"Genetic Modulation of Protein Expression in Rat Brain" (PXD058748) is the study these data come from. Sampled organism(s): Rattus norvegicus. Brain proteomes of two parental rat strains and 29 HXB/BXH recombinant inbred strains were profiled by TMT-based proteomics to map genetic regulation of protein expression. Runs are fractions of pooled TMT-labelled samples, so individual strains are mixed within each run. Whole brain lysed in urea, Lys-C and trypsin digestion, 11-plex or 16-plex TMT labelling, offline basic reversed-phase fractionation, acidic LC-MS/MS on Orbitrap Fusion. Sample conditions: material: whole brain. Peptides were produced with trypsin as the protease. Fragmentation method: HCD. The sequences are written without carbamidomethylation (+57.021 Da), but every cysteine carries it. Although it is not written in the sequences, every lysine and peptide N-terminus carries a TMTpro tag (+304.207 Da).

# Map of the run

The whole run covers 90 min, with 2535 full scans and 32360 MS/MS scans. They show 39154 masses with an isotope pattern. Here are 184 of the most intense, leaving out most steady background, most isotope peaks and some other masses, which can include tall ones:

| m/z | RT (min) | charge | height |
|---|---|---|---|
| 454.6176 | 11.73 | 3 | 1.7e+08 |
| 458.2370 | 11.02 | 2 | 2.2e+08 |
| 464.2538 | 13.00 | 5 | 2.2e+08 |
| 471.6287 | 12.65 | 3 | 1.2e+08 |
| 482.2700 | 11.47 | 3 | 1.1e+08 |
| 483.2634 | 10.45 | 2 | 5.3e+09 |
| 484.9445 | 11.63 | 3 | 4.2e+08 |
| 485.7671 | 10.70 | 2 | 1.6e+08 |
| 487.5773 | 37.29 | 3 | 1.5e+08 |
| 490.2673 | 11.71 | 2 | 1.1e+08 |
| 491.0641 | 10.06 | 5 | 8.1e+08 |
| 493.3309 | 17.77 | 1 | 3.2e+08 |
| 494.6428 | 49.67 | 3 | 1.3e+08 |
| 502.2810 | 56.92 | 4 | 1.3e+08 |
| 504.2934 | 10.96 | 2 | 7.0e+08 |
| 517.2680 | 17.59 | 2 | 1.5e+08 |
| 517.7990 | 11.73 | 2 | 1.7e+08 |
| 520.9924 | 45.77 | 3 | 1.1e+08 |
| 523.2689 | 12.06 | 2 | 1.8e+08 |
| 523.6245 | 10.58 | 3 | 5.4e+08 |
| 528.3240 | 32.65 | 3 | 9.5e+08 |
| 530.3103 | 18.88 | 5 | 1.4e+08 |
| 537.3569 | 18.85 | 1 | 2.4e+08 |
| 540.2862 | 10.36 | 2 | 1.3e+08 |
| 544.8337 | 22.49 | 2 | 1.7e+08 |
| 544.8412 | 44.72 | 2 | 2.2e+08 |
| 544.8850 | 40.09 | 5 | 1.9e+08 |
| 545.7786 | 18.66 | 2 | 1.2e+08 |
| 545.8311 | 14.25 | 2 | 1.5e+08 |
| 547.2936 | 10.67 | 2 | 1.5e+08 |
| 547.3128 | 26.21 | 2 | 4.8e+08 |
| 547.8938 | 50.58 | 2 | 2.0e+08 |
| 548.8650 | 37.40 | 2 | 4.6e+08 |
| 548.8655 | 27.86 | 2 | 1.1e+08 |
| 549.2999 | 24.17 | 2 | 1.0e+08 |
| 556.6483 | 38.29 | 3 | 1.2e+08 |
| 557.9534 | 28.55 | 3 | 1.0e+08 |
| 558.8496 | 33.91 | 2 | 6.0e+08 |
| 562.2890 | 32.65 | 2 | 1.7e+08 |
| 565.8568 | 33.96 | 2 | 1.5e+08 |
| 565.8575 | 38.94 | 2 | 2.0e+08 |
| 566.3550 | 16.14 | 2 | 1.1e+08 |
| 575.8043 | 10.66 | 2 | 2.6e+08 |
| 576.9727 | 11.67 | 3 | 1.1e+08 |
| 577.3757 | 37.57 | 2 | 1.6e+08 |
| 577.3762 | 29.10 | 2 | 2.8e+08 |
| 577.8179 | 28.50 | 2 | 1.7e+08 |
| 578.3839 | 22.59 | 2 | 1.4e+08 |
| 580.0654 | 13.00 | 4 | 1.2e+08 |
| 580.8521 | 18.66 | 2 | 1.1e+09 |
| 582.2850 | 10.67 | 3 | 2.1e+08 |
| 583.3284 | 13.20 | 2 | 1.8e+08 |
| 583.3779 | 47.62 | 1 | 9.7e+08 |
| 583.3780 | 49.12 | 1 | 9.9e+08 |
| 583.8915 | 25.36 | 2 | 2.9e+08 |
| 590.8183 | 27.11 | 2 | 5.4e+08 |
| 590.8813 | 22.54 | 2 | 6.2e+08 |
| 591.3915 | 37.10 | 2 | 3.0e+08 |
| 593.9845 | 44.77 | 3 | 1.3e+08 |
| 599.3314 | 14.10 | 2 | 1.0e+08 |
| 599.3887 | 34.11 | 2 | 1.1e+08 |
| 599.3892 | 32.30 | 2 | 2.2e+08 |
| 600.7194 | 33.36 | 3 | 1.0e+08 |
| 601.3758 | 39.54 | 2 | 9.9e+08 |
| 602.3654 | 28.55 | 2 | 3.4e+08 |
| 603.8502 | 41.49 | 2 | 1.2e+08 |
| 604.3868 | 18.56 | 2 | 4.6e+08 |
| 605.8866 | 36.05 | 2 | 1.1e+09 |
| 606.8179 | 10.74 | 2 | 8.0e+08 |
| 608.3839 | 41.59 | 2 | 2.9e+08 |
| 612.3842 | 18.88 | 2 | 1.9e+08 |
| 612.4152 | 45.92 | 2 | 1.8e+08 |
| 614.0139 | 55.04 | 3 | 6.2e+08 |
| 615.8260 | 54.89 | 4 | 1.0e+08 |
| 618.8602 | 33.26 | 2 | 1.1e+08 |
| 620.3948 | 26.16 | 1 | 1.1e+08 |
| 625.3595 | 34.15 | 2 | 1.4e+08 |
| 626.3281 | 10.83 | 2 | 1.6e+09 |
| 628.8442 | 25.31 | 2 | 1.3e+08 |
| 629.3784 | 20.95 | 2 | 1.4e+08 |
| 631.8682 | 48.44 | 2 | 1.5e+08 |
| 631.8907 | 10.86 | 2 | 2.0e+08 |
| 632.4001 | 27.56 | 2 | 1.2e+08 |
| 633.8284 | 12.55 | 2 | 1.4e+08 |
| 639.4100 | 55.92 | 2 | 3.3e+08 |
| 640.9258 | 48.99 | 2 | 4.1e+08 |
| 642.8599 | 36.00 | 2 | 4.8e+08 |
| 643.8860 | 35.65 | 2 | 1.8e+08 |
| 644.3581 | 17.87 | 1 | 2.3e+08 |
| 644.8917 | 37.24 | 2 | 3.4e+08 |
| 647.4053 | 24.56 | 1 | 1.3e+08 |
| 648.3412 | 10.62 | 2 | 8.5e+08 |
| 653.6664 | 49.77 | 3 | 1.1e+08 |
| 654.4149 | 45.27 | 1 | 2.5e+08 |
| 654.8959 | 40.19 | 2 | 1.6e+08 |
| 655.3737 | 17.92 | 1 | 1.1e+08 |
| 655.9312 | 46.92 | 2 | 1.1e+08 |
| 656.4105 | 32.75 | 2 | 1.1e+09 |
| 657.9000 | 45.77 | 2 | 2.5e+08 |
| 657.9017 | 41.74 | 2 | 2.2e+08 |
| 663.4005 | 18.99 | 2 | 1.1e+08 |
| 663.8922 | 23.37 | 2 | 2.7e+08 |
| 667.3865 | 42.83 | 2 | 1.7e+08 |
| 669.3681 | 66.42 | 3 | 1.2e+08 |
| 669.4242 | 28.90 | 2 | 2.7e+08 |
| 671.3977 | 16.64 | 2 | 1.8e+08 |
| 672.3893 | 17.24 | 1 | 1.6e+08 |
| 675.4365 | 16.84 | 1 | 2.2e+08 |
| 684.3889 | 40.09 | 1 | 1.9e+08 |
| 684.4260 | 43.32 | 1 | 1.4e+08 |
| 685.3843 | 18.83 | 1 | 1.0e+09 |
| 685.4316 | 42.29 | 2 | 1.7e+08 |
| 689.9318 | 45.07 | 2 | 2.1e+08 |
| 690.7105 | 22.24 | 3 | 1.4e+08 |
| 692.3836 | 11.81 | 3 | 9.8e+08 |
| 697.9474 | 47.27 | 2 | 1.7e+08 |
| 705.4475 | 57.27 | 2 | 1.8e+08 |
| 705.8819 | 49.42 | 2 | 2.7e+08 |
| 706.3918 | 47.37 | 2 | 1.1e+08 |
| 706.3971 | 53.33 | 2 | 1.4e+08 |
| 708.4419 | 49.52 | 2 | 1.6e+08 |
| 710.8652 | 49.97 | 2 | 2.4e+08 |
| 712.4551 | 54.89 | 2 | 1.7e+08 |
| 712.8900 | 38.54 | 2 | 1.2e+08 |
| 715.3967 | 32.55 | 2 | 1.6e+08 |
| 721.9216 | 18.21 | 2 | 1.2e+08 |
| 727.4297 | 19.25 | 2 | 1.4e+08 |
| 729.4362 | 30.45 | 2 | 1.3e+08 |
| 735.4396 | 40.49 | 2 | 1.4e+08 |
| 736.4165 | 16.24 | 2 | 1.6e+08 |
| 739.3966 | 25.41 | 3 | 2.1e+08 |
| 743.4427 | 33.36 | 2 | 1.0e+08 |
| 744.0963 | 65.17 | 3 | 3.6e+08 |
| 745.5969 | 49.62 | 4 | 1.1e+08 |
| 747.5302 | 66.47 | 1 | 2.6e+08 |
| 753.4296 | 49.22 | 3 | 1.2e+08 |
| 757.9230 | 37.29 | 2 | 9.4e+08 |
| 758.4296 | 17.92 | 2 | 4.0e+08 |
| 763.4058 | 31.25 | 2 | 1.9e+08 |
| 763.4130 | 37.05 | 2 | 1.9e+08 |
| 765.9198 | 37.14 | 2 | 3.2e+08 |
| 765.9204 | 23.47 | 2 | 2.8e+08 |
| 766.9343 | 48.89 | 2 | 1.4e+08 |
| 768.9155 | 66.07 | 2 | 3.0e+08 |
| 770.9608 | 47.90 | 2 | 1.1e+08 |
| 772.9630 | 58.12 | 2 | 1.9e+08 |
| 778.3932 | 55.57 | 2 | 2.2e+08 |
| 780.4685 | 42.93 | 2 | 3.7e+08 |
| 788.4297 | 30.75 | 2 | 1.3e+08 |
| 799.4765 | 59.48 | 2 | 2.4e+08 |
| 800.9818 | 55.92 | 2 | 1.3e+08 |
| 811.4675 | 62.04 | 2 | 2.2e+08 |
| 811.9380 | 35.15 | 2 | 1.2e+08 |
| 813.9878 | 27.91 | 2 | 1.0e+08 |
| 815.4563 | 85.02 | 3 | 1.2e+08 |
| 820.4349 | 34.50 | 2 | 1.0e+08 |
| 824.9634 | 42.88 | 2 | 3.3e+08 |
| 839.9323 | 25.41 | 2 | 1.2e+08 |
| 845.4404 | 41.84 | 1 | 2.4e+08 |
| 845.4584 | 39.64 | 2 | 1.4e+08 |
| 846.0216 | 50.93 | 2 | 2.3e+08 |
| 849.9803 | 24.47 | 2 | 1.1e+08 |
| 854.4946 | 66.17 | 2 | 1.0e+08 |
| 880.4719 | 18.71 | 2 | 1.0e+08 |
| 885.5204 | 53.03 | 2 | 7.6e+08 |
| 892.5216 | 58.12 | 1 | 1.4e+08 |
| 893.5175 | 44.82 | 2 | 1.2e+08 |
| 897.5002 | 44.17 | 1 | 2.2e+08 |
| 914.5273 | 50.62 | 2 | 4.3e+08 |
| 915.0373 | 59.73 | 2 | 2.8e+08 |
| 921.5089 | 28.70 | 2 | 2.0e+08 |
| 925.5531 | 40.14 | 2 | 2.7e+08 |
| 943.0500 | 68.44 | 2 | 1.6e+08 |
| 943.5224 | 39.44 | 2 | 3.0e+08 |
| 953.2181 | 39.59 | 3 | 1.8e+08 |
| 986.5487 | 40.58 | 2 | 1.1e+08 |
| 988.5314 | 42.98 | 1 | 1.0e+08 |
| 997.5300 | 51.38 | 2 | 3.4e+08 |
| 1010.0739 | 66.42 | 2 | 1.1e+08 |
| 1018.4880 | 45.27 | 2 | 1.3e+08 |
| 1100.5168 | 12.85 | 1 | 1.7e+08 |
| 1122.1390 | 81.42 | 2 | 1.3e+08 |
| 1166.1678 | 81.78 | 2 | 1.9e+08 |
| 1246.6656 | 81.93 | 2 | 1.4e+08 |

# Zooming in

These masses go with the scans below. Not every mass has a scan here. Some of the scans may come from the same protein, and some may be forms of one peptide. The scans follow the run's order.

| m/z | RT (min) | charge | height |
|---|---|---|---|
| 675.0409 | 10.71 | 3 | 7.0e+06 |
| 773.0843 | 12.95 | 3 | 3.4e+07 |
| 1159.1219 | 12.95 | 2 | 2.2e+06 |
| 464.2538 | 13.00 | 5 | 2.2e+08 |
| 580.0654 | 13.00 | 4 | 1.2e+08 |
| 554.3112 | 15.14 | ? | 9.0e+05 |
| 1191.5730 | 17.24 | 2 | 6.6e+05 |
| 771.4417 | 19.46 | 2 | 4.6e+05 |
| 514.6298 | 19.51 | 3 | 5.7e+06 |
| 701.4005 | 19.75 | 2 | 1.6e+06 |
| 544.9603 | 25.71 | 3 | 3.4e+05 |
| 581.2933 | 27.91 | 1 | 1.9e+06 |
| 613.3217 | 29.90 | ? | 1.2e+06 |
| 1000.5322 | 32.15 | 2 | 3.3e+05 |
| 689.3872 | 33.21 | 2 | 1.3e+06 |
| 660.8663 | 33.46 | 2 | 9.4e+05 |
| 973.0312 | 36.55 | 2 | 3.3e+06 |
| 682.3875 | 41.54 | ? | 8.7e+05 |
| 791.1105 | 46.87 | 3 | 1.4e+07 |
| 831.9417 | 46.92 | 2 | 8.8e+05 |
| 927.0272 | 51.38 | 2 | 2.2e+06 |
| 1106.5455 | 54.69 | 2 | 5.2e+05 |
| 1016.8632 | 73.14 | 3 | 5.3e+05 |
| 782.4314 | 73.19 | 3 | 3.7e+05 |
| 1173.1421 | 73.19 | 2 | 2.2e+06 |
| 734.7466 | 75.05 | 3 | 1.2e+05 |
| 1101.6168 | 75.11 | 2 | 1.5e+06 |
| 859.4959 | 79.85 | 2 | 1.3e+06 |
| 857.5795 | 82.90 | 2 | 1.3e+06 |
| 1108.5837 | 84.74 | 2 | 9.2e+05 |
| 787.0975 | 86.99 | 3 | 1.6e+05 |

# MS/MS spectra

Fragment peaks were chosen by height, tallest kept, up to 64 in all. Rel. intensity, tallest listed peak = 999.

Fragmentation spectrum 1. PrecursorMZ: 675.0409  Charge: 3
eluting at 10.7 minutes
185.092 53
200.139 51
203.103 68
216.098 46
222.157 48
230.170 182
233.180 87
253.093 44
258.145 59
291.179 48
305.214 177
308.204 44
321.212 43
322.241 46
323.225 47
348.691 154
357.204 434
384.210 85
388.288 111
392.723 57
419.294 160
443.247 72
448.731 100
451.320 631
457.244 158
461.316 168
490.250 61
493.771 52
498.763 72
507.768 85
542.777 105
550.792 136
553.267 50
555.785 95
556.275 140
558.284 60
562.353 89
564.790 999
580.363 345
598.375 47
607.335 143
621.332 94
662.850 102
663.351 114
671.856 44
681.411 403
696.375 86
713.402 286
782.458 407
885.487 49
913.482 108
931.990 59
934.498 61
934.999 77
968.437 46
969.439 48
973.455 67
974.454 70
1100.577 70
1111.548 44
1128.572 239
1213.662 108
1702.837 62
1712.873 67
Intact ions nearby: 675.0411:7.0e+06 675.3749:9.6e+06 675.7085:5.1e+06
Ions assigned: y1 +K 451.320, y2 +E 580.363, y3 +T 681.411, y4 +T 782.458, b1 +R 461.316, b2 +H 598.375, b3 +D 713.402, b3++ 357.204, b4++ +A 392.723, b5 +E 913.482, b5++ 457.244, b6++ +T 507.768, b7 +N 1128.572, b7++ 564.790, b8++ +I 621.332, b9++ +T 671.856, y2-H2O 562.353, b2-NH3++ 291.179, b3-NH3 696.375, b3-NH3++ 348.691, b4-NH3++ 384.210, b5-NH3++ 448.731, b6-H2O++ 498.763, b7-NH3 1111.548, b7-H2O++ 555.785, b7-NH3++ 556.275, b9-H2O++ 662.850, a5 885.487, a7 1100.577, int TT-H2O 185.092, int TT 203.103, int TN 216.098, int HD 253.093, intact tag 305.214, b9-H2O++ 13C 663.351
Ranking:
#1 RHDAETNITTEK: high
Source protein: Kinesin-like protein KIF1A (Kif1a, F1M4A4)

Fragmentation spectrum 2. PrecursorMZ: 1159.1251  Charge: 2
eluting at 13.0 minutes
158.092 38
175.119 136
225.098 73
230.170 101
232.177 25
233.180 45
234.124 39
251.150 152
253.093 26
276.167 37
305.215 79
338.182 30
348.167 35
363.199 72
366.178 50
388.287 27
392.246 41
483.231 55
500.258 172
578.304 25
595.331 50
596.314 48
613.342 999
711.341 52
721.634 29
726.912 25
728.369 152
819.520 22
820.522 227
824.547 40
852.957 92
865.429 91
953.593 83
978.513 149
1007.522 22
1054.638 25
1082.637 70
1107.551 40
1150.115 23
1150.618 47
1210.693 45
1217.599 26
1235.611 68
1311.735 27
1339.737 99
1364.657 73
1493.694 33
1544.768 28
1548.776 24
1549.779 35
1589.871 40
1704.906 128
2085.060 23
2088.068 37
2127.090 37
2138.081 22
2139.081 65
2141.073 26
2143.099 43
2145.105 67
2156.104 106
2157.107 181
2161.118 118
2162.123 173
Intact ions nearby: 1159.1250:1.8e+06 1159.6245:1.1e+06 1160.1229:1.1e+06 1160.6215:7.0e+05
Ions assigned: y1 +R 175.119, y2 +T 276.167, y3 +S 363.199, y4 +H 500.258, y5 +I 613.342, y6 +D 728.369, y7 +H 865.429, y8 +L 978.513, y9 +E 1107.551, y10 +Q 1235.611, y11 +E 1364.657, y12 +E 1493.694, b1 +S 392.246, b2 +K 824.547, b3 +E 953.593, b4 +E 1082.637, b5 +Q 1210.693, b6 +E 1339.737, b7++ +L 726.912, b8 +H 1589.871, b9 +D 1704.906, b9++ 852.957, y1-NH3 158.092, y4-NH3 483.231, y5-H2O 595.331, y5-NH3 596.314, y6-NH3 711.341, y10-H2O 1217.599, a4 1054.638, a6 1311.735, p-H2O++ 1150.115, p-NH3++ 1150.618, int HS 225.098, int LH 251.150, int HD 253.093, int IHS 338.182, int LHD 366.178, intact tag 305.215
Ranking:
#1 SKEEQELHDIHSTR: high
Source protein: Neuronal membrane glycoprotein M6-a (Gpm6a, Q812E9)

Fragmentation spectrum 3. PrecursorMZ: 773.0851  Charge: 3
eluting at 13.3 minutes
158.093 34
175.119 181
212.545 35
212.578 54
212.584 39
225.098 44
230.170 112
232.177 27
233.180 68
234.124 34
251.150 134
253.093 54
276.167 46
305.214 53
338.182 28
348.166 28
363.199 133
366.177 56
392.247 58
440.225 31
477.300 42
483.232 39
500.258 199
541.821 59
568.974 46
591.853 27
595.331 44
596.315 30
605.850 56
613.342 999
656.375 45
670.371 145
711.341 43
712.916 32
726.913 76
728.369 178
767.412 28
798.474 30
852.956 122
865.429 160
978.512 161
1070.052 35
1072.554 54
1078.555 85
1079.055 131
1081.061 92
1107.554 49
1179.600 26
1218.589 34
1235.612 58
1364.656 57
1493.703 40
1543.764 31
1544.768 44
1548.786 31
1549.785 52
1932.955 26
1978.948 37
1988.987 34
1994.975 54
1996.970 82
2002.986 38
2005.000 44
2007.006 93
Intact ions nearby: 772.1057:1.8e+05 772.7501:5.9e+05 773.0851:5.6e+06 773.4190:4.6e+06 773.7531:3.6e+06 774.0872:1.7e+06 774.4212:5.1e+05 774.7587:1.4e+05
Same neutral mass as scan 2, at another charge and at about the same time. Shared peaks include scan 2's y5, y6, y7, y8, y9, y10, y11 and y12.
Ions assigned: y1 +R 175.119, y2 +T 276.167, y3 +S 363.199, y4 +H 500.258, y5 +I 613.342, y6 +D 728.369, y7 +H 865.429, y8 +L 978.512, y9 +E 1107.554, y10 +Q 1235.612, y11 +E 1364.656, y12 +E 1493.703, b1 +S 392.247, b3++ +KE 477.300, b4++ +E 541.821, b5++ +Q 605.850, b6++ +E 670.371, b7++ +L 726.913, b9++ +HD 852.956, y1-NH3 158.093, y4-NH3 483.232, y5-H2O 595.331, y5-NH3 596.315, y6-NH3 711.341, y10-NH3 1218.589, p-NH3+++ 767.412, int HS 225.098, int LH 251.150, int HD 253.093, int IHS 338.182, int LHD 366.177, intact tag 305.214
Ranking:
#1 SKEEQELHDIHSTR: high
Source protein: Neuronal membrane glycoprotein M6-a (Gpm6a, Q812E9)

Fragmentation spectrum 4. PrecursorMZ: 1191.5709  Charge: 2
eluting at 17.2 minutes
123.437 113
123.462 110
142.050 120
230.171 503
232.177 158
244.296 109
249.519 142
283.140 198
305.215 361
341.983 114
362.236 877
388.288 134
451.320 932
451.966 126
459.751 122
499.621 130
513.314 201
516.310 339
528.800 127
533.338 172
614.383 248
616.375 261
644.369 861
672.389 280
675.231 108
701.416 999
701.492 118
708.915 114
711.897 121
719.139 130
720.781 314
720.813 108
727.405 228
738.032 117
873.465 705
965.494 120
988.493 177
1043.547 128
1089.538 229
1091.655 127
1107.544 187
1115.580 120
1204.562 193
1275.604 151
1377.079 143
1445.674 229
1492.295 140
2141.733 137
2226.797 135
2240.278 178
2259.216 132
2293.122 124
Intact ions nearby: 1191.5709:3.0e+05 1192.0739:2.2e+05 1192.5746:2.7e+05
Ions assigned: y1 +K 451.320, y2 +Y 614.383, y3 +S 701.416, y5 +GD 873.465, y6 +D 988.493, y7 +T 1089.538, y8 +D 1204.562, y9 +A 1275.604, b1 +G 362.236, b3 +PG 516.310, b4 +Q 644.369, b8 1107.544, b5-CH4SO 727.405, b8-CH4SO 1043.547, b12-CH4SO 1445.674, a4 616.375, int PGQ 283.140, intact tag 305.215
Ranking:
#1 GPGQM[Oxidation]TTNADTDGDSYK: high
Source protein: Beta-adducin (Add2, Q05764)

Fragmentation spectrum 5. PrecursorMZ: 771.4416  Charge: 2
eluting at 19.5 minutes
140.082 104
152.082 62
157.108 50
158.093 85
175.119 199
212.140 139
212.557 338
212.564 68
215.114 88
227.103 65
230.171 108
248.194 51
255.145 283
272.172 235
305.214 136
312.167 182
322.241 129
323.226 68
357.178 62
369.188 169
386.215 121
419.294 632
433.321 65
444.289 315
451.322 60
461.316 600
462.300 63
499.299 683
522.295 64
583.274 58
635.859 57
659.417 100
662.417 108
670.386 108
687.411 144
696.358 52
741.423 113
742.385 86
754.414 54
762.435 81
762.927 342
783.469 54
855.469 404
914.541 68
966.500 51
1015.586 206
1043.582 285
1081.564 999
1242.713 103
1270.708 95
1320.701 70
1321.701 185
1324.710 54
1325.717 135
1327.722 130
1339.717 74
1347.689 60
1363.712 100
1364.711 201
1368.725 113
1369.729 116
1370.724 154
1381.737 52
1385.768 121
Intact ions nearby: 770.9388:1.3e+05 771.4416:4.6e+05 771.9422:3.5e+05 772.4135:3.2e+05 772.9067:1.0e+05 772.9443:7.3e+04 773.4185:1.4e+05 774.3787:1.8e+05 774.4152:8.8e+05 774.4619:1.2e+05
Ions assigned: y1 +R 175.119, y2 +P 272.172, y4 +GG 386.215, y5 +L 499.299, y8 +GGE 742.385, y9 +I 855.469, y11 +PE 1081.564, b1 +R 461.316, b3 +PE 687.411, b6 +IGG 914.541, b7 +E 1043.582, b7++ 522.295, b10 +LGG 1270.708, b10++ 635.859, y1-H2O 157.108, y1-NH3 158.093, y2-NH3 255.145, y3-NH3 312.167, y4-NH3 369.188, y10-H2O 966.500, b3-NH3 670.386, b4-NH3 783.469, a1 433.321, a3 659.417, a7 1015.586, a10 1242.713, p-H2O++ 762.435, p-NH3++ 762.927, int PE 227.103, int EIGG 357.178, int PEIGGE 583.274, intact tag 305.214
Ranking:
#1 RPEIGGELGGPR: high
Source protein: Sodium/calcium exchanger 1 (Slc8a1, Q01728)

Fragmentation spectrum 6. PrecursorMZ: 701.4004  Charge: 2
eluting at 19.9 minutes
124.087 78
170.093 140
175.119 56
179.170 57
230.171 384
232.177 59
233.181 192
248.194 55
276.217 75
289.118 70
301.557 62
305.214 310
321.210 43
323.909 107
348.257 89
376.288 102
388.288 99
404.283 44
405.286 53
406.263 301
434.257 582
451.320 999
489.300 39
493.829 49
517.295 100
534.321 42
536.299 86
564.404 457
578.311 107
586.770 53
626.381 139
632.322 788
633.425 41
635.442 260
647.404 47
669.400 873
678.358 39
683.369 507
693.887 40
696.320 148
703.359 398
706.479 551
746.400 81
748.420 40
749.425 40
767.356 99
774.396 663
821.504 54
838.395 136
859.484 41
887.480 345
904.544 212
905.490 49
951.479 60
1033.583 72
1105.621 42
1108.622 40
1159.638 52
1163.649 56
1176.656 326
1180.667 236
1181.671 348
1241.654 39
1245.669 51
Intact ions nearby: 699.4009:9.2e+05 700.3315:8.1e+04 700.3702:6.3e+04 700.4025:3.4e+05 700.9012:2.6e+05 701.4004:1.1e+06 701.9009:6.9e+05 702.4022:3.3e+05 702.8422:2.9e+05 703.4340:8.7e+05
Ions assigned: y1 +K 451.320, y2 +L 564.404, y3 +A 635.442, y4 +A 706.479, y5 +D 821.504, b1 +E 434.257, b3 +M[Oxidation]D 696.320, b4 +A 767.356, b5 +A 838.395, b6 +L 951.479, y6-CH4SO 904.544, b2-CH4SO 517.295, b3-CH4SO 632.322, b4-CH4SO 703.359, b5-CH4SO 774.396, b6-CH4SO 887.480, a1 406.263, p-CH4SO++ 669.400, intact tag 305.214
Ranking:
#1 EM[Oxidation]DAALK: high
Source protein: Inter-alpha-trypsin inhibitor heavy chain H3 (Itih3, Q63416)

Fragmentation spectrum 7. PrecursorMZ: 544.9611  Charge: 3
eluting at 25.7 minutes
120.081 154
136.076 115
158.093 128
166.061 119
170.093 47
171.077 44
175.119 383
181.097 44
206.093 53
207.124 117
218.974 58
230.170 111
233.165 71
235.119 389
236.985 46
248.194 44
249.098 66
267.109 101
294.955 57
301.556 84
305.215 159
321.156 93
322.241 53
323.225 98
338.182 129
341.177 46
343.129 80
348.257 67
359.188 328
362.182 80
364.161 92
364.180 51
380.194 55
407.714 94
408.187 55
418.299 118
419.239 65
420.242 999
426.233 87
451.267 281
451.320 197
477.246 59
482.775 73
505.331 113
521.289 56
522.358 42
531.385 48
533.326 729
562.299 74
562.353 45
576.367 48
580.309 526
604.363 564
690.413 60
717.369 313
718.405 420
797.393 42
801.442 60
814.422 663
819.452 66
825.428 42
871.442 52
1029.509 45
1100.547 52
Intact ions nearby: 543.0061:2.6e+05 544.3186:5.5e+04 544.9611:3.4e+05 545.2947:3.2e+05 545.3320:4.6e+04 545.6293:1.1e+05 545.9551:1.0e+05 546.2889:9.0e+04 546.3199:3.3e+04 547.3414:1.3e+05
Ions assigned: y1 +R 175.119, y2 +Y 338.182, y3 +L 451.267, y4 +E 580.309, y5 +H 717.369, y5++ 359.188, y6 +P 814.422, y6++ 407.714, y8 +NT 1029.509, y9 +A 1100.547, b1 +D 420.242, b2 +I 533.326, b3 +A 604.363, b4 +N 718.405, b5 +T 819.452, y1-NH3 158.093, y2-NH3 321.156, y4-H2O 562.299, y6-NH3 797.393, b5-H2O 801.442, a2 505.331, a3 576.367, a4 690.413, int PH-CO 207.124, int PH 235.119, int HE-H2O 249.098, int HE 267.109, int HEL-H2O 362.182, int PHE 364.161, int HEL 380.194, int PHEL 477.246, immonium Y 136.076, intact tag 305.215
Ranking:
#1 DIANTPHELYR: high
Source protein: Collagen alpha-2(VI) chain (Col6a2, A6JKC0)

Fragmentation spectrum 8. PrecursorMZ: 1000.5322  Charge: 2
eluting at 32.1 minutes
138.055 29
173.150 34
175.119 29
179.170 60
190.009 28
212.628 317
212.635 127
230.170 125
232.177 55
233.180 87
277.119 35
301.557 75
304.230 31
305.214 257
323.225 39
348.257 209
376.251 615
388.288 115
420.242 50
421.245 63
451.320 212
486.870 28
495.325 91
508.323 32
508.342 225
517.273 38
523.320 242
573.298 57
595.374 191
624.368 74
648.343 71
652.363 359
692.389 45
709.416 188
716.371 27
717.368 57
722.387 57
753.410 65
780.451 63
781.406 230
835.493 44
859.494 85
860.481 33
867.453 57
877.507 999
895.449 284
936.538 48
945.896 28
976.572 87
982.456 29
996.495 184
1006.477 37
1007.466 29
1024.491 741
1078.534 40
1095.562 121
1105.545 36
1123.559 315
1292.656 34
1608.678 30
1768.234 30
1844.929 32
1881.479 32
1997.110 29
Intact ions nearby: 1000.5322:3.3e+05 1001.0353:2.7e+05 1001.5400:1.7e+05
Ions assigned: y1 +K 451.320, y2 +G 508.342, y3 +S 595.374, y4 +N 709.416, y5 +A 780.451, y6 +P 877.507, y7 +V 976.572, b1 +A 376.251, b2 +F 523.320, b3 +E 652.363, b4 +E 781.406, b5 +N 895.449, b6 +E 1024.491, b7 +V 1123.559, y4-NH3 692.389, y6-H2O 859.494, y6-NH3 860.481, b6-H2O 1006.477, b6-NH3 1007.466, b7-H2O 1105.545, a1 348.257, a2 495.325, a3 624.368, a4 753.410, a5 867.453, a6 996.495, a7 1095.562, int FE 277.119, intact tag 305.214
Ranking:
#1 AFEENEVPANSGK: high
Source protein: Oxysterol-binding protein-related protein 1 (Osbpl1a, Q8K4M9)

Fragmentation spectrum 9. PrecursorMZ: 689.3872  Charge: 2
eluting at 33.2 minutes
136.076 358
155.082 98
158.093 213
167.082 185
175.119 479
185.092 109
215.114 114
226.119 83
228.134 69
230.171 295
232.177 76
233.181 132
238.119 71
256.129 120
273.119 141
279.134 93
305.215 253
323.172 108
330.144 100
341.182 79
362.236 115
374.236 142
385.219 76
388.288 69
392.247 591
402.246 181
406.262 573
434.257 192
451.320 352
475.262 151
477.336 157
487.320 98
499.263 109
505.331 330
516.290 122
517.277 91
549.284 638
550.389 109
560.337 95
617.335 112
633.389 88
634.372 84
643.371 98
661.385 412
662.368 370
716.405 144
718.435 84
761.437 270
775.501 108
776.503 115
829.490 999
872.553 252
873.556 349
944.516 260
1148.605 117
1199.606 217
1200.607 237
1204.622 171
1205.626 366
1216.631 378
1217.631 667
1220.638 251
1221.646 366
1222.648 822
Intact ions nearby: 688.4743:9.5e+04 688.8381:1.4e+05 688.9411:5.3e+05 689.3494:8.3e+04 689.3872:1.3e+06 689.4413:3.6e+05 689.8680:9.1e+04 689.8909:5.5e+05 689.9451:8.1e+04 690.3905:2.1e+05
Ions assigned: y1 +R 175.119, y4 +GLG 402.246, y5 +N 516.290, y6 +T 617.335, y7 +V 716.405, y8 +I 829.490, y9 +D 944.516, b1 +E 434.257, b2 +D 549.284, b3 +I 662.368, b4 +V 761.437, y1-NH3 158.093, y2-NH3 215.114, y4-NH3 385.219, y5-NH3 499.263, a1 406.262, a3 634.372, int GLG 228.134, int TNG 273.119, intact tag 305.215
Ranking:
#1 EDIVTNGLGR: high
Source protein: LDL receptor related protein 1B (Lrp1b, F1M443)

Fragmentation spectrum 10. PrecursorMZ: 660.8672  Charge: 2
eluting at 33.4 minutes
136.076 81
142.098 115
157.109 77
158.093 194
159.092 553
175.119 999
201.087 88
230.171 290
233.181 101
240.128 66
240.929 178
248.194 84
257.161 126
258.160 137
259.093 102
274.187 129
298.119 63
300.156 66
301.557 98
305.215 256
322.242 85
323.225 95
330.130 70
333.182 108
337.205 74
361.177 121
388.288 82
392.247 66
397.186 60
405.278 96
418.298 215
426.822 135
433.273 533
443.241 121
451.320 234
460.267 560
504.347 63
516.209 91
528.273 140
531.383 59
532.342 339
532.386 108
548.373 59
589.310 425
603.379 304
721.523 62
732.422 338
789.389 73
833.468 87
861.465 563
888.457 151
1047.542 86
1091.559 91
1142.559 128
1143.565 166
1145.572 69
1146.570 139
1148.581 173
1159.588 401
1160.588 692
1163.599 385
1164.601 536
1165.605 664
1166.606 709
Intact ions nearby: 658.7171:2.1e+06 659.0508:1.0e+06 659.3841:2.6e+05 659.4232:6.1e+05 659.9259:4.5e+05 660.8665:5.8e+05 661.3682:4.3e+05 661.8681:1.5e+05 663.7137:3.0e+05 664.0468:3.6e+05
Ions assigned: y1 +R 175.119, y2 +V 274.187, y3 +W 460.267, y4 +E 589.310, y6 +AE 789.389, y7 +V 888.457, b1 +Q 433.273, b2 +V 532.342, b3 +A 603.379, b4 +E 732.422, b5 +E 861.465, b6 +W 1047.542, y1-H2O 157.109, y1-NH3 158.093, y2-NH3 257.161, y3-NH3 443.241, a1 405.278, a2 504.347, a5 833.468, int AE 201.087, int EE 259.093, int VAE 300.156, int AEE 330.130, int AEEW 516.209, immonium W 159.092, intact tag 305.215
Ranking:
#1 QVAEEWVR: high
Source protein: N-acetylneuraminate lyase (Npl, Q66H59)

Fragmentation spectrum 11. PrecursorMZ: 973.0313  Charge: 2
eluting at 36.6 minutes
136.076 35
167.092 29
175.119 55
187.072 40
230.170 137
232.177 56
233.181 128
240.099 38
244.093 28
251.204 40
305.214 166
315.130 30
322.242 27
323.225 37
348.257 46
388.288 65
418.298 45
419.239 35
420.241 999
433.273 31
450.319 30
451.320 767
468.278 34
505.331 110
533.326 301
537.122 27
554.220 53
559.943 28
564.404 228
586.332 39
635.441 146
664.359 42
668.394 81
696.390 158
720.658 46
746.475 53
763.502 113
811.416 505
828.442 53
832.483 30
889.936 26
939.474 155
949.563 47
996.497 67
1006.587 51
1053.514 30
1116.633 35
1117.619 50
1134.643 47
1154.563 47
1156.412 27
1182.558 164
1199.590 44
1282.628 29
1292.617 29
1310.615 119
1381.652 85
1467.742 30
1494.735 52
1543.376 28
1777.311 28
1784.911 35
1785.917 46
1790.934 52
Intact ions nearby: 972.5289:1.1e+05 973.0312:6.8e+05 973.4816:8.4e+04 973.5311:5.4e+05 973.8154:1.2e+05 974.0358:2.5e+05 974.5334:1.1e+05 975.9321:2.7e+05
Ions assigned: y1 +K 451.320, y2 +I 564.404, y3 +A 635.441, y4 +Q 763.502, y6 +GE 949.563, y7 +G 1006.587, y8 +Q 1134.643, b1 +D 420.241, b2 +I 533.326, b3 +Y 696.390, b4 +D 811.416, b5 +Q 939.474, b6 +G 996.497, b7 +G 1053.514, b8 +E 1182.558, b9 +Q 1310.615, b10 +A 1381.652, b11 +I 1494.735, y4-NH3 746.475, y8-H2O 1116.633, y8-NH3 1117.619, b9-H2O 1292.617, a2 505.331, a3 668.394, a8 1154.563, a9 1282.628, int GE 187.072, int DQ 244.093, int GEQ 315.130, immonium Y 136.076, intact tag 305.214
Ranking:
#1 DIYDQGGEQAIK: high
Source protein: DnaJ (Hsp40) homolog, subfamily A, member 4 (Dnaja4, Q4QR73)

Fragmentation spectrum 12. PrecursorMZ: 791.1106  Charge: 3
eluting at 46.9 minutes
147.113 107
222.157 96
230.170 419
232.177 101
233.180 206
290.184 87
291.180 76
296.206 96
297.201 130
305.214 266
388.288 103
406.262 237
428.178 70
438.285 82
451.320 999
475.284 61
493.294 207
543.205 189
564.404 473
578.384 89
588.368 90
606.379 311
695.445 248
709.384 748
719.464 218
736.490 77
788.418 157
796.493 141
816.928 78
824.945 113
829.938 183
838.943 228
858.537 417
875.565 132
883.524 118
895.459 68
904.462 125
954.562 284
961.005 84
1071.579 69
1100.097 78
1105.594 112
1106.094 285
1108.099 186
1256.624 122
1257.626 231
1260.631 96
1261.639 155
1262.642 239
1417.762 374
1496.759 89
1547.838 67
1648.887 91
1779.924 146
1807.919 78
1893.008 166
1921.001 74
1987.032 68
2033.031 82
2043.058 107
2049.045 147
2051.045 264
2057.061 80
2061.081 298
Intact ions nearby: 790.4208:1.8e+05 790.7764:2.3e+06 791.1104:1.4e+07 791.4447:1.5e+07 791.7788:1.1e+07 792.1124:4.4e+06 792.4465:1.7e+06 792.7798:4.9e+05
Ions assigned: y1 +K 451.320, y2 +L 564.404, y3 +M 695.445, y4 +T 796.493, y5 +S 883.524, y6 +A 954.562, y12 1496.759, b1 +T 406.262, b2 +S 493.294, b3 +I 606.379, b4 +L 719.464, b5 +R 875.565, b5++ 438.285, b11 1417.762, b11++ 709.384, b13++ +AS 788.418, b14++ +T 838.943, b15 +M 1807.919, b15++ 904.462, b16 +L 1921.001, b16++ 961.005, b2-H2O 475.284, b3-H2O 588.368, b5-NH3 858.537, b14-H2O++ 829.938, b15-H2O++ 895.459, a3 578.384, a15 1779.924, a16 1893.008, int PGGSE 428.178, int PGGSED 543.205, intact tag 305.214
Ranking:
#1 TSILRPGGSEDASTMLK: high
Source protein: Thimet oligopeptidase (Thop1, P24155)

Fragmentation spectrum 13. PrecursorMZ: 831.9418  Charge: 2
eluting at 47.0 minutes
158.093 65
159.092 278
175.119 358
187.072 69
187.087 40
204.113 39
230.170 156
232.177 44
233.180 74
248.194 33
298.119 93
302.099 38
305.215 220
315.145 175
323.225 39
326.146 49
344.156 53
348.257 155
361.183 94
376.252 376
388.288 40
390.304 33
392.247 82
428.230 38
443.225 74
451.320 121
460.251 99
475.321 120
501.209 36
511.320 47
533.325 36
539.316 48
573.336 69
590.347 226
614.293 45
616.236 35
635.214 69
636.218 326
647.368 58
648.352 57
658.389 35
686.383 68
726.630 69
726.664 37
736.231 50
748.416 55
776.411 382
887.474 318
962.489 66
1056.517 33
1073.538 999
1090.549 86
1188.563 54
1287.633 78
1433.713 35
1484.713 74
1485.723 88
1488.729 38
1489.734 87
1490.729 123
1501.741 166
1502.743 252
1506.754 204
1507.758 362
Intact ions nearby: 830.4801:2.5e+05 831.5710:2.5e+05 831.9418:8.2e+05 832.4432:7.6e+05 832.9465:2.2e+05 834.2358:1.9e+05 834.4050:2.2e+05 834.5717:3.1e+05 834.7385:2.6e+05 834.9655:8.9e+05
Ions assigned: y1 +R 175.119, y3 +GE 361.183, y4 +V 460.251, y5 +I 573.336, y7 +WQ 887.474, y9 +GE 1073.538, y10 +D 1188.563, y11 +V 1287.633, b1 +A 376.252, b2 +V 475.321, b3 +D 590.347, b4 +G 647.368, b5 +E 776.411, b6 +W 962.489, b7 +Q 1090.549, y1-NH3 158.093, y3-NH3 344.156, y4-NH3 443.225, y9-NH3 1056.517, a1 348.257, a5 748.416, int GE 187.072, int DGE 302.099, int WQ 315.145, int WQI 428.230, int GEWQ 501.209, immonium W 159.092, intact tag 305.215
Ranking:
#1 AVDGEWQIVGER: high
Source protein: Immunoglobulin superfamily member 3 (Igsf3, A0A0G2K7L2)

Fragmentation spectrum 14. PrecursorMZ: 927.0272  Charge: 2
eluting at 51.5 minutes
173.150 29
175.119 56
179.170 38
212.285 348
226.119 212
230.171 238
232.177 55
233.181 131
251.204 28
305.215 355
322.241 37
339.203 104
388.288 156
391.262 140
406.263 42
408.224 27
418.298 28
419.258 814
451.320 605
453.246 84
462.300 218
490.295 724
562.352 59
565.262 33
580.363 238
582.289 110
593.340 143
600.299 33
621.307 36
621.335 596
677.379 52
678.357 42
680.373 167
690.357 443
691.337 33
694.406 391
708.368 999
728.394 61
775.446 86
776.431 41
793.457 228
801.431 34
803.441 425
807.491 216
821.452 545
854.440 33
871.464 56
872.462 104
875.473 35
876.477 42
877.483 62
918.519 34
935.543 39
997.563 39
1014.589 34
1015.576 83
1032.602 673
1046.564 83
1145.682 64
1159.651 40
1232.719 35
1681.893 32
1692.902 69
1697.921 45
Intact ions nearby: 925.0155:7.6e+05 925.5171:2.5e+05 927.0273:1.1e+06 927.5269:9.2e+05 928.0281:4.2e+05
Ions assigned: y1 +K 451.320, y2 +E 580.363, y3 +N 694.406, y4 +L 807.491, y5 +Q 935.543, y6 +P 1032.602, y7 +L 1145.682, y8 +S 1232.719, b1 +N 419.258, b2 +A 490.295, b3 +M 621.335, b4 +S 708.368, b5 +L 821.452, b7 +PQ 1046.564, b8 +L 1159.651, y2-H2O 562.352, y3-NH3 677.379, y6-H2O 1014.589, y6-NH3 1015.576, b4-H2O 690.357, b4-NH3 691.337, b5-H2O 803.441, a1 391.262, a2 462.300, a3 593.340, a4 680.373, a5 793.457, int PQ 226.119, int LPQ 339.203, int PQLN 453.246, int PQLNE 582.289, intact tag 305.215
Ranking:
#1 NAMSLPQLNEK: high
Source protein: CDC42 effector protein (Rho GTPase binding) 4 (Predicted), isoform CRA_a (Cdc42ep4, A0A8I5Y758)

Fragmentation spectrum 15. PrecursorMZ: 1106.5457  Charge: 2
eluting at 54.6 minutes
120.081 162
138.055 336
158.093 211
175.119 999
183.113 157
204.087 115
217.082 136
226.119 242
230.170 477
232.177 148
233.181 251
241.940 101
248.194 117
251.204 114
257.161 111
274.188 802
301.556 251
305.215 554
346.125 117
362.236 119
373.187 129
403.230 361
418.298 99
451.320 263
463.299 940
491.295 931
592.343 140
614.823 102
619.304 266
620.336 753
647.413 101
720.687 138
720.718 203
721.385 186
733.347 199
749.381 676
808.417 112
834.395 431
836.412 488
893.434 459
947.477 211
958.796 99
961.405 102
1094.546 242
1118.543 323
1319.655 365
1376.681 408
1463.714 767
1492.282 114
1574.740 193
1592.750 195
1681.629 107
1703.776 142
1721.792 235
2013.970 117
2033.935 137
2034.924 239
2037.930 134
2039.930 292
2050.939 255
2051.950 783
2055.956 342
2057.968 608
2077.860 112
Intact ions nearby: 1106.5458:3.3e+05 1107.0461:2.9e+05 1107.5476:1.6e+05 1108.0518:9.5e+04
Ions assigned: y1 +R 175.119, y2 +V 274.188, y3 +E 403.230, y5 +SE 619.304, y6 +N 733.347, y7 +T 834.395, y8 +I 947.477, y9 +F 1094.546, y11 +PQ 1319.655, y12 +G 1376.681, y13 +S 1463.714, y14 +E 1592.750, y15 +E 1721.792, b1 +W 491.295, b2 +E 620.336, b3 +E 749.381, b4 +S 836.412, b5 +G 893.434, b7 +PQ 1118.543, y1-NH3 158.093, y2-NH3 257.161, y14-H2O 1574.740, y15-H2O 1703.776, a1 463.299, a2 592.343, a3 721.385, a4 808.417, int ES 217.082, int PQ 226.119, int EES 346.125, int PQF 373.187, immonium F 120.081, intact tag 305.215
Ranking:
#1 WEESGPQFITNSEEVR: high
Source protein: Mitotic spindle assembly checkpoint protein MAD2A (Mad2l1, A6KF36)

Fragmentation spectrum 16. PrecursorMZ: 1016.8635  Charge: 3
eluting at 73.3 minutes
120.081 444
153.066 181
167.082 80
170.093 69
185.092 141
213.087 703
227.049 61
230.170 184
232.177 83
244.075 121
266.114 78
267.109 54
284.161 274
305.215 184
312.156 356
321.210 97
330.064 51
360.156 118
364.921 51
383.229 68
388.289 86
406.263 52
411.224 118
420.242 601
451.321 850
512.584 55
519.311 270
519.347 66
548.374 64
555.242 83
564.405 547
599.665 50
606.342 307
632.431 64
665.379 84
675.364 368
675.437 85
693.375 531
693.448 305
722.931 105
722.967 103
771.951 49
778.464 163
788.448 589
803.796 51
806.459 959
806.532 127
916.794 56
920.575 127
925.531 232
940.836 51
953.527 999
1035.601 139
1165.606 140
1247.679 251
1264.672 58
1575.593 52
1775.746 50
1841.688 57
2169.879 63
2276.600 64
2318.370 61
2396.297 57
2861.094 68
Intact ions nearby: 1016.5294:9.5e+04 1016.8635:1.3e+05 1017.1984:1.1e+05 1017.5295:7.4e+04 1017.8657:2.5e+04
Ions assigned: y1 +K 451.321, y2 +L 564.405, y3 +E 693.448, y4 +L 806.532, y5 +N 920.575, y6 +D 1035.601, b1 +D 420.242, b2 +V 519.311, b3 +S 606.342, b4 +S 693.375, b5 +L 806.459, b6 +F 953.527, b8 +PD 1165.606, b9 +V 1264.672, y3-H2O 675.437, y8-NH3 1247.679, b4-H2O 675.364, b5-H2O 788.448, a4 665.379, a5 778.464, a6 925.531, int PD-CO 185.092, int PD 213.087, int PDV 312.156, int FPD 360.156, int PDVV 411.224, immonium F 120.081, intact tag 305.215
Ranking:
#1 DVSSLFPDVVNCM[Oxidation]QTDNLELK: fairly high
Source protein: AP-2 complex subunit beta (Ap2b1, P62944)

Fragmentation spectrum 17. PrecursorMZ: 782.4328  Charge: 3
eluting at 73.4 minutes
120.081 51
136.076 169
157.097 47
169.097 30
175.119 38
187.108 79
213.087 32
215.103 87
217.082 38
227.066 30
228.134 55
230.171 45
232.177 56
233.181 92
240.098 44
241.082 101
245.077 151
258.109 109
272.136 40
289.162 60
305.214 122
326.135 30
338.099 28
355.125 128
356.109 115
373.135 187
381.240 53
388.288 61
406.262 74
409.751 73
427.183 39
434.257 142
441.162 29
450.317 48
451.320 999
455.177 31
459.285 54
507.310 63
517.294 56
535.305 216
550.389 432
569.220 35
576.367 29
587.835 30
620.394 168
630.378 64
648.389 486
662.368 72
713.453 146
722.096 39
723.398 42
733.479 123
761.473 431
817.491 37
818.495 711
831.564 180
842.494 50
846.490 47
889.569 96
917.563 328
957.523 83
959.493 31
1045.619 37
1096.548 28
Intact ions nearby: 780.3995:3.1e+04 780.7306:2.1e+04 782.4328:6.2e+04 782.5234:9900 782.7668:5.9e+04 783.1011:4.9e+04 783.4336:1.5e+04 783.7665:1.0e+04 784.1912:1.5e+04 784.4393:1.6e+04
Ions assigned: y1 +K 451.320, y2 +V 550.389, y3 +Y 713.453, y4 +E 842.494, y5 +D 957.523, b1 +E 434.257, b2 +T 535.305, b3 +L 648.389, b4 +L 761.473, b5 +G 818.495, b6 +V 917.563, b7 +Q 1045.619, b2-H2O 517.294, b3-H2O 630.378, a1 406.262, a2 507.310, a3 620.394, a4 733.479, a6 889.569, int GV 157.097, int DV-CO 187.108, int DV 215.103, int ED-CO 217.082, int ED-H2O 227.066, int VQ 228.134, int QE-H2O 240.098, int ED 245.077, int QE 258.109, int QED-H2O 355.125, int QED 373.135, immonium Y 136.076, intact tag 305.214
Ranking:
#1 ETLLGVQEDVDEYVK: high
Source protein: Reticulocalbin-2 (Rcn2, Q62703)
Probable second peptide in the scan: DLELAYQLHGLLNTGDNR/3 at m/z 782.75, with y1 175.119, y2 289.162, b3 662.368, b5 846.490, y9 959.493, y10 1096.548

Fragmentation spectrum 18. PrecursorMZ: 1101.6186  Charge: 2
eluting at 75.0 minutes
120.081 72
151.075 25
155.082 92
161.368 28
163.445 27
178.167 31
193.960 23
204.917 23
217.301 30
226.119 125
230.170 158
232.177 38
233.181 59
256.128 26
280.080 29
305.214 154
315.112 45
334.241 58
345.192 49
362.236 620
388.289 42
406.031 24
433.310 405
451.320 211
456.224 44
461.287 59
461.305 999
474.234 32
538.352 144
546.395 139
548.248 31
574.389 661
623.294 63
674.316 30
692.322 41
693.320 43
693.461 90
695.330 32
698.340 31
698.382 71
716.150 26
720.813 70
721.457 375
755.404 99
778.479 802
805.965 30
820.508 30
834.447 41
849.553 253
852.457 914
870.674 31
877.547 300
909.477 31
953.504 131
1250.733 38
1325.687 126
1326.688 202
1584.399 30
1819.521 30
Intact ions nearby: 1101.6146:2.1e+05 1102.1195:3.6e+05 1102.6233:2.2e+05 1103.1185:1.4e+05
Ions assigned: y1 +K 451.320, y2 +S 538.352, y3 +C 698.382, y4 +G 755.404, y5 +P 852.457, y6 +T 953.504, y10 1325.687, b1 +G 362.236, b2 +V 461.305, b3 +L 574.389, b4 +F 721.457, b5 +G 778.479, b6 +V 877.547, y5-H2O 834.447, a1 334.241, a2 433.310, a3 546.395, a4 693.461, a6 849.553, int PG 155.082, int PGA 226.119, int TPG 256.128, int PGC 315.112, int PGAFT 474.234, immonium F 120.081, intact tag 305.214, y10 13C 1326.688
Ranking:
#1 GVLFGVPGAFTPGCSK: high
Source protein: Peroxiredoxin-5, mitochondrial (Prdx5, Q9R063)

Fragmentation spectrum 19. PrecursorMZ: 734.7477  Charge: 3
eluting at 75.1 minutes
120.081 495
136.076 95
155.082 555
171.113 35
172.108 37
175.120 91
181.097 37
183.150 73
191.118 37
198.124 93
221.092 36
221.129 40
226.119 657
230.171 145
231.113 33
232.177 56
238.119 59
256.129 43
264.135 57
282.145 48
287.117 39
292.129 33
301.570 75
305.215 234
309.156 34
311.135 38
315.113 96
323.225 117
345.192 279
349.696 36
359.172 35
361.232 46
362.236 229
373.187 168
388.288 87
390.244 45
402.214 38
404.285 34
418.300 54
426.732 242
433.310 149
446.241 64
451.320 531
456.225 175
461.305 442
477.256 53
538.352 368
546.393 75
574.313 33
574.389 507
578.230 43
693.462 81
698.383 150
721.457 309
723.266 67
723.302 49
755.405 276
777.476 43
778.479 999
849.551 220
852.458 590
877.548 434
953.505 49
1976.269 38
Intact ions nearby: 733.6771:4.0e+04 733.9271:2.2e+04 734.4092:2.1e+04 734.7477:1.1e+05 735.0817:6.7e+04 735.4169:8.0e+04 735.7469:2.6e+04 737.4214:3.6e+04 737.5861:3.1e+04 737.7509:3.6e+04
The same neutral mass as scan 18, in a different charge state and at about the same time. Shared peaks include that scan's b5, b6, y1, y2, y3, y4, y5 and y6.
Ions assigned: y1 +K 451.320, y2 +S 538.352, y3 +C 698.383, y3++ 349.696, y4 +G 755.405, y5 +P 852.458, y5++ 426.732, y6 +T 953.505, y6++ 477.256, b1 +G 362.236, b2 +V 461.305, b3 +L 574.389, b4 +F 721.457, b5 +G 778.479, b6 +V 877.548, a2 433.310, a3 546.393, a4 693.462, a6 849.551, int PG 155.082, int PGA 226.119, int TPG-H2O 238.119, int TPG 256.129, int PGC 315.113, int PGAF 373.187, immonium F 120.081, intact tag 305.215
Ranking:
#1 GVLFGVPGAFTPGCSK: high
Source protein: Peroxiredoxin-5, mitochondrial (Prdx5, Q9R063)

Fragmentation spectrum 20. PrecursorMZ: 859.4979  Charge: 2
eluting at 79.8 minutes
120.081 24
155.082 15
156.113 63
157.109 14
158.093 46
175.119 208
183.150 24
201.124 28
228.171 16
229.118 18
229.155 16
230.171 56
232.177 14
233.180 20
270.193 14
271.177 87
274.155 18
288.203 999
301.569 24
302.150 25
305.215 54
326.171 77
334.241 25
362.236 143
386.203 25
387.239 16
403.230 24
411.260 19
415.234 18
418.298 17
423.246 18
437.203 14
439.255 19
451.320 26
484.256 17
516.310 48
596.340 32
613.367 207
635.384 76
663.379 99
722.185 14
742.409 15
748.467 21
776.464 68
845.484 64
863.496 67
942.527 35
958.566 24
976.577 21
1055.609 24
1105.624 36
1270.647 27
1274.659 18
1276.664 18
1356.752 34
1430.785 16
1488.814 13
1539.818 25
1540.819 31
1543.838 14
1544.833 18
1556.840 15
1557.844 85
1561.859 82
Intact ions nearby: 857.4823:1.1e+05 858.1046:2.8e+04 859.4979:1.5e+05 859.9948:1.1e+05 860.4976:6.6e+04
Ions assigned: y1 +R 175.119, y2 +L 288.203, y3 +D 403.230, y5 +PL 613.367, y6 +E 742.409, y8 +SI 942.527, y9 +L 1055.609, y12 +PGF 1356.752, b1 +G 362.236, b3 +PG 516.310, b4 +F 663.379, b5 +L 776.464, b6 +S 863.496, b7 +I 976.577, b8 +E 1105.624, b11 +PLD 1430.785, y1-H2O 157.109, y1-NH3 158.093, y2-H2O 270.193, y2-NH3 271.177, y3-NH3 386.203, y5-NH3 596.340, b6-H2O 845.484, b7-H2O 958.566, a1 334.241, a4 635.384, a5 748.467, int PG 155.082, int LS 201.124, int LD 229.118, int PGF 302.150, int PLD 326.171, int PGFL 415.234, int PLDL 439.255, immonium F 120.081, intact tag 305.215
Ranking:
#1 GPGFLSIEPLDLR: high
Source protein: Complement C4 (C4, P08649)

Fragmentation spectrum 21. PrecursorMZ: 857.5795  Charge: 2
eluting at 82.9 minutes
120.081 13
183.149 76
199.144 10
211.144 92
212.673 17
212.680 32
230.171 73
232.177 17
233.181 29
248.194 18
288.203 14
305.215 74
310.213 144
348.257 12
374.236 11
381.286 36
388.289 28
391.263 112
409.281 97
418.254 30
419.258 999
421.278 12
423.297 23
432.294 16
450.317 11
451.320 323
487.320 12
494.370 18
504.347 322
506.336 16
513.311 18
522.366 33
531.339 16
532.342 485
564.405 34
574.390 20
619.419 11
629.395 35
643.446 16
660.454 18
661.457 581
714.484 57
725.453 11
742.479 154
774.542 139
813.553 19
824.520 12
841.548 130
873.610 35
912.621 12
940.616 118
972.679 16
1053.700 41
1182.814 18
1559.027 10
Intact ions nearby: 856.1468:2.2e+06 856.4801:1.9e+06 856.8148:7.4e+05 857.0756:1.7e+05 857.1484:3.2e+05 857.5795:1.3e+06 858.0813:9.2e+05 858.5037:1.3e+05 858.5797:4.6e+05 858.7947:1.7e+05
Ions assigned: y1 +K 451.320, y2 +L 564.405, y3 +P 661.457, y4 +L 774.542, y5 +V 873.610, y6 +V 972.679, y8 +PI 1182.814, b1 +N 419.258, b2 +I 532.342, b3 +P 629.395, b4 +I 742.479, b5 +V 841.548, b6 +V 940.616, b7 +L 1053.700, y3-H2O 643.446, b4-NH3 725.453, b5-NH3 824.520, a1 391.263, a2 504.347, a4 714.484, a5 813.553, a6 912.621, int IP-CO 183.149, int VV 199.144, int IP 211.144, int PIV 310.213, int PIVV 409.281, int IPIV 423.297, int PIVVL 522.366, int PIVVLP 619.419, intact tag 305.215
Ranking:
#1 NIPIVVLPLK: high
Source protein: Immunoglobulin superfamily member 3 (Igsf3, A0A0G2K7L2)

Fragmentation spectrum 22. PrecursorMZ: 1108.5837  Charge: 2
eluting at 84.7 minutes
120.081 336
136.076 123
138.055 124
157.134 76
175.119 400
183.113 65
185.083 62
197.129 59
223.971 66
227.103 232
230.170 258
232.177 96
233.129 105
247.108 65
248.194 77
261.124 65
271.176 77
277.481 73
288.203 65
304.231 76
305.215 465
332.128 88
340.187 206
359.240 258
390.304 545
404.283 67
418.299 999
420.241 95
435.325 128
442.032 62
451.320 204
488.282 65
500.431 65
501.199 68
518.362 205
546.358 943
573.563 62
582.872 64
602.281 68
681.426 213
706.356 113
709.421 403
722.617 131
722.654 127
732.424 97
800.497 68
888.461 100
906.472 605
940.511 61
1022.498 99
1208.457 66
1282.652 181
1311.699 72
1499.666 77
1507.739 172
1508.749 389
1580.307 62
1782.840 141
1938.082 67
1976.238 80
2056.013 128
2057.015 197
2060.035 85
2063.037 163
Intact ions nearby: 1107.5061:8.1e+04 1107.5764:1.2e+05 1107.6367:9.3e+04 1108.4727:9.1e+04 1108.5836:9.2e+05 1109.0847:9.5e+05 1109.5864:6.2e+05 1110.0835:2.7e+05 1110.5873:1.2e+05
Ions assigned: y1 +R 175.119, y2 +L 288.203, y3 +A 359.240, y4 +E 488.282, y6 +SM 706.356, y8 +SL 906.472, y13 1507.739, b1 +L 418.299, b2 +Q 546.358, b3 +Y 709.421, y2-NH3 271.176, y8-H2O 888.461, a1 390.304, a2 518.362, a3 681.426, int PE 227.103, int YP-CO 233.129, int YP 261.124, int MEA 332.128, int PEL 340.187, int PELFD 602.281, immonium F 120.081, immonium Y 136.076, intact tag 305.215
Ranking:
#1 LQYPELFDSLSMEALR: high
Source protein: Retinaldehyde-binding protein 1 (Rlbp1, A6JC48)

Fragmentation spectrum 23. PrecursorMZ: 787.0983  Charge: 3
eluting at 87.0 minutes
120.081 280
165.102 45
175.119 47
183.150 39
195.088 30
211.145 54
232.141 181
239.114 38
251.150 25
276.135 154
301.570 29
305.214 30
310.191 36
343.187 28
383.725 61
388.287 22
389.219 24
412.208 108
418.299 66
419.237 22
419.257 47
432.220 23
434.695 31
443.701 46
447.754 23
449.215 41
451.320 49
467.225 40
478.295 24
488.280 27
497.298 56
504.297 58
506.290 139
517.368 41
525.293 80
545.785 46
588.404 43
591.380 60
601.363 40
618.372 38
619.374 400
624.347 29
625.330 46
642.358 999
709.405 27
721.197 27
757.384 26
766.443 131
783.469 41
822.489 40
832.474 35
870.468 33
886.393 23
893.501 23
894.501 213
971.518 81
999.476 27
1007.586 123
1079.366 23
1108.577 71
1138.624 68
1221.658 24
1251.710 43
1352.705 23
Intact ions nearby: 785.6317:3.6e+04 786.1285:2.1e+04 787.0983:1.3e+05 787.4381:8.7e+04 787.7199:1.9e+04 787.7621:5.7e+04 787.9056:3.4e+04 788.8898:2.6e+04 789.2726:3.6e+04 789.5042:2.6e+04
Ions assigned: y1 +R 175.119, y2 +G 232.141, y4 +AE 432.220, y6 +PL 642.358, y7 +D 757.384, y8 +L 870.468, y9 +T 971.518, y10 +H 1108.577, y11 +I 1221.658, y12 +M 1352.705, b1 +N 419.257, b2 +S 506.290, b3 +I 619.374, b4 +F 766.443, b5 +Q 894.501, b6 +L 1007.586, b7 +M 1138.624, b8 +I 1251.710, y6-H2O 624.347, y6-NH3 625.330, y10-H2O++ 545.785, b2-H2O 488.280, b3-H2O 601.363, a2 478.295, a3 591.380, int PL-CO 183.150, int PL 211.145, int HT 239.114, int IH 251.150, int FQ 276.135, int IFQ 389.219, int HTLD 467.225, immonium F 120.081, intact tag 305.214
Ranking:
#1 NSIFQLMIHTLDPLAEGR: high
Source protein: Isoform 2 of Sodium/potassium/calcium exchanger 2 (Slc24a2, O54701-2)

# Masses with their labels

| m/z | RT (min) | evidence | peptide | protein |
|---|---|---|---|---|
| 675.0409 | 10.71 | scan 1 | RHDAETNITTEK | Kif1a |
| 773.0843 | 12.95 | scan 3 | SKEEQELHDIHSTR | Gpm6a |
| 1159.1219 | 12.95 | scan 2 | SKEEQELHDIHSTR | Gpm6a |
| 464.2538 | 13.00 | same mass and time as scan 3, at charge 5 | SKEEQELHDIHSTR | Gpm6a |
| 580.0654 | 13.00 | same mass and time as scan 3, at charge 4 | SKEEQELHDIHSTR | Gpm6a |
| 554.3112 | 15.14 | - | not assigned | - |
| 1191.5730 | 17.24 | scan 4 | GPGQM[Oxidation]TTNADTDGDSYK | Add2 |
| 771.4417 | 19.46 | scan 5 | RPEIGGELGGPR | Slc8a1 |
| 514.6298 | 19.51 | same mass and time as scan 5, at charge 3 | RPEIGGELGGPR | Slc8a1 |
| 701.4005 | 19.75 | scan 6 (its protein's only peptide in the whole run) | EM[Oxidation]DAALK | Itih3 (rests on one peptide) |
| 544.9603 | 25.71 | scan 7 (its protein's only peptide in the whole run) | DIANTPHELYR | Col6a2 (rests on one peptide) |
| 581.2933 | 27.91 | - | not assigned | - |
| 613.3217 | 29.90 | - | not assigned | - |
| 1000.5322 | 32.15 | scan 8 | AFEENEVPANSGK | Osbpl1a |
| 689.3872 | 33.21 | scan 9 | EDIVTNGLGR | Lrp1b |
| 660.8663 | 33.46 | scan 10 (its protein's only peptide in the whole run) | QVAEEWVR | Npl (rests on one peptide) |
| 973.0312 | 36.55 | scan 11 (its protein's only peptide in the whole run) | DIYDQGGEQAIK | Dnaja4 (rests on one peptide) |
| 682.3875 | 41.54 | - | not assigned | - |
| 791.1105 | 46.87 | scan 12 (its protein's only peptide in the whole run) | TSILRPGGSEDASTMLK | Thop1 (rests on one peptide) |
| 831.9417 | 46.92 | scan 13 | AVDGEWQIVGER | Igsf3 |
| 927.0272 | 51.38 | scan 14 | NAMSLPQLNEK | Cdc42ep4 |
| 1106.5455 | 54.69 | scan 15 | WEESGPQFITNSEEVR | Mad2l1 |
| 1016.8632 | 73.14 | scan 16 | DVSSLFPDVVNCM[Oxidation]QTDNLELK | Ap2b1 |
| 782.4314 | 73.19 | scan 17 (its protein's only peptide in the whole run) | ETLLGVQEDVDEYVK | Rcn2 (rests on one peptide) |
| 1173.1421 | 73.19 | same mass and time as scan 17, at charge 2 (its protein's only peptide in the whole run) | ETLLGVQEDVDEYVK | Rcn2 (rests on one peptide) |
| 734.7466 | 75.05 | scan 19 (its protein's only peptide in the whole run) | GVLFGVPGAFTPGCSK | Prdx5 (rests on one peptide) |
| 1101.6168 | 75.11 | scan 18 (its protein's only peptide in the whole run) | GVLFGVPGAFTPGCSK | Prdx5 (rests on one peptide) |
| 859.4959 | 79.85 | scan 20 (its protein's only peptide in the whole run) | GPGFLSIEPLDLR | C4 (rests on one peptide) |
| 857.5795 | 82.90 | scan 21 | NIPIVVLPLK | Igsf3 |
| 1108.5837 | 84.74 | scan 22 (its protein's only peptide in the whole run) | LQYPELFDSLSMEALR | Rlbp1 (rests on one peptide) |
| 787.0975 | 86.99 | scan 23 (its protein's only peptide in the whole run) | NSIFQLMIHTLDPLAEGR | Slc24a2 (rests on one peptide) |

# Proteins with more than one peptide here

- Scans 13 and 21: 2 peptides of Immunoglobulin superfamily member 3 (Igsf3, A0A0G2K7L2). These scans cover residues 399-408 and 519-530 of its 1190 residues.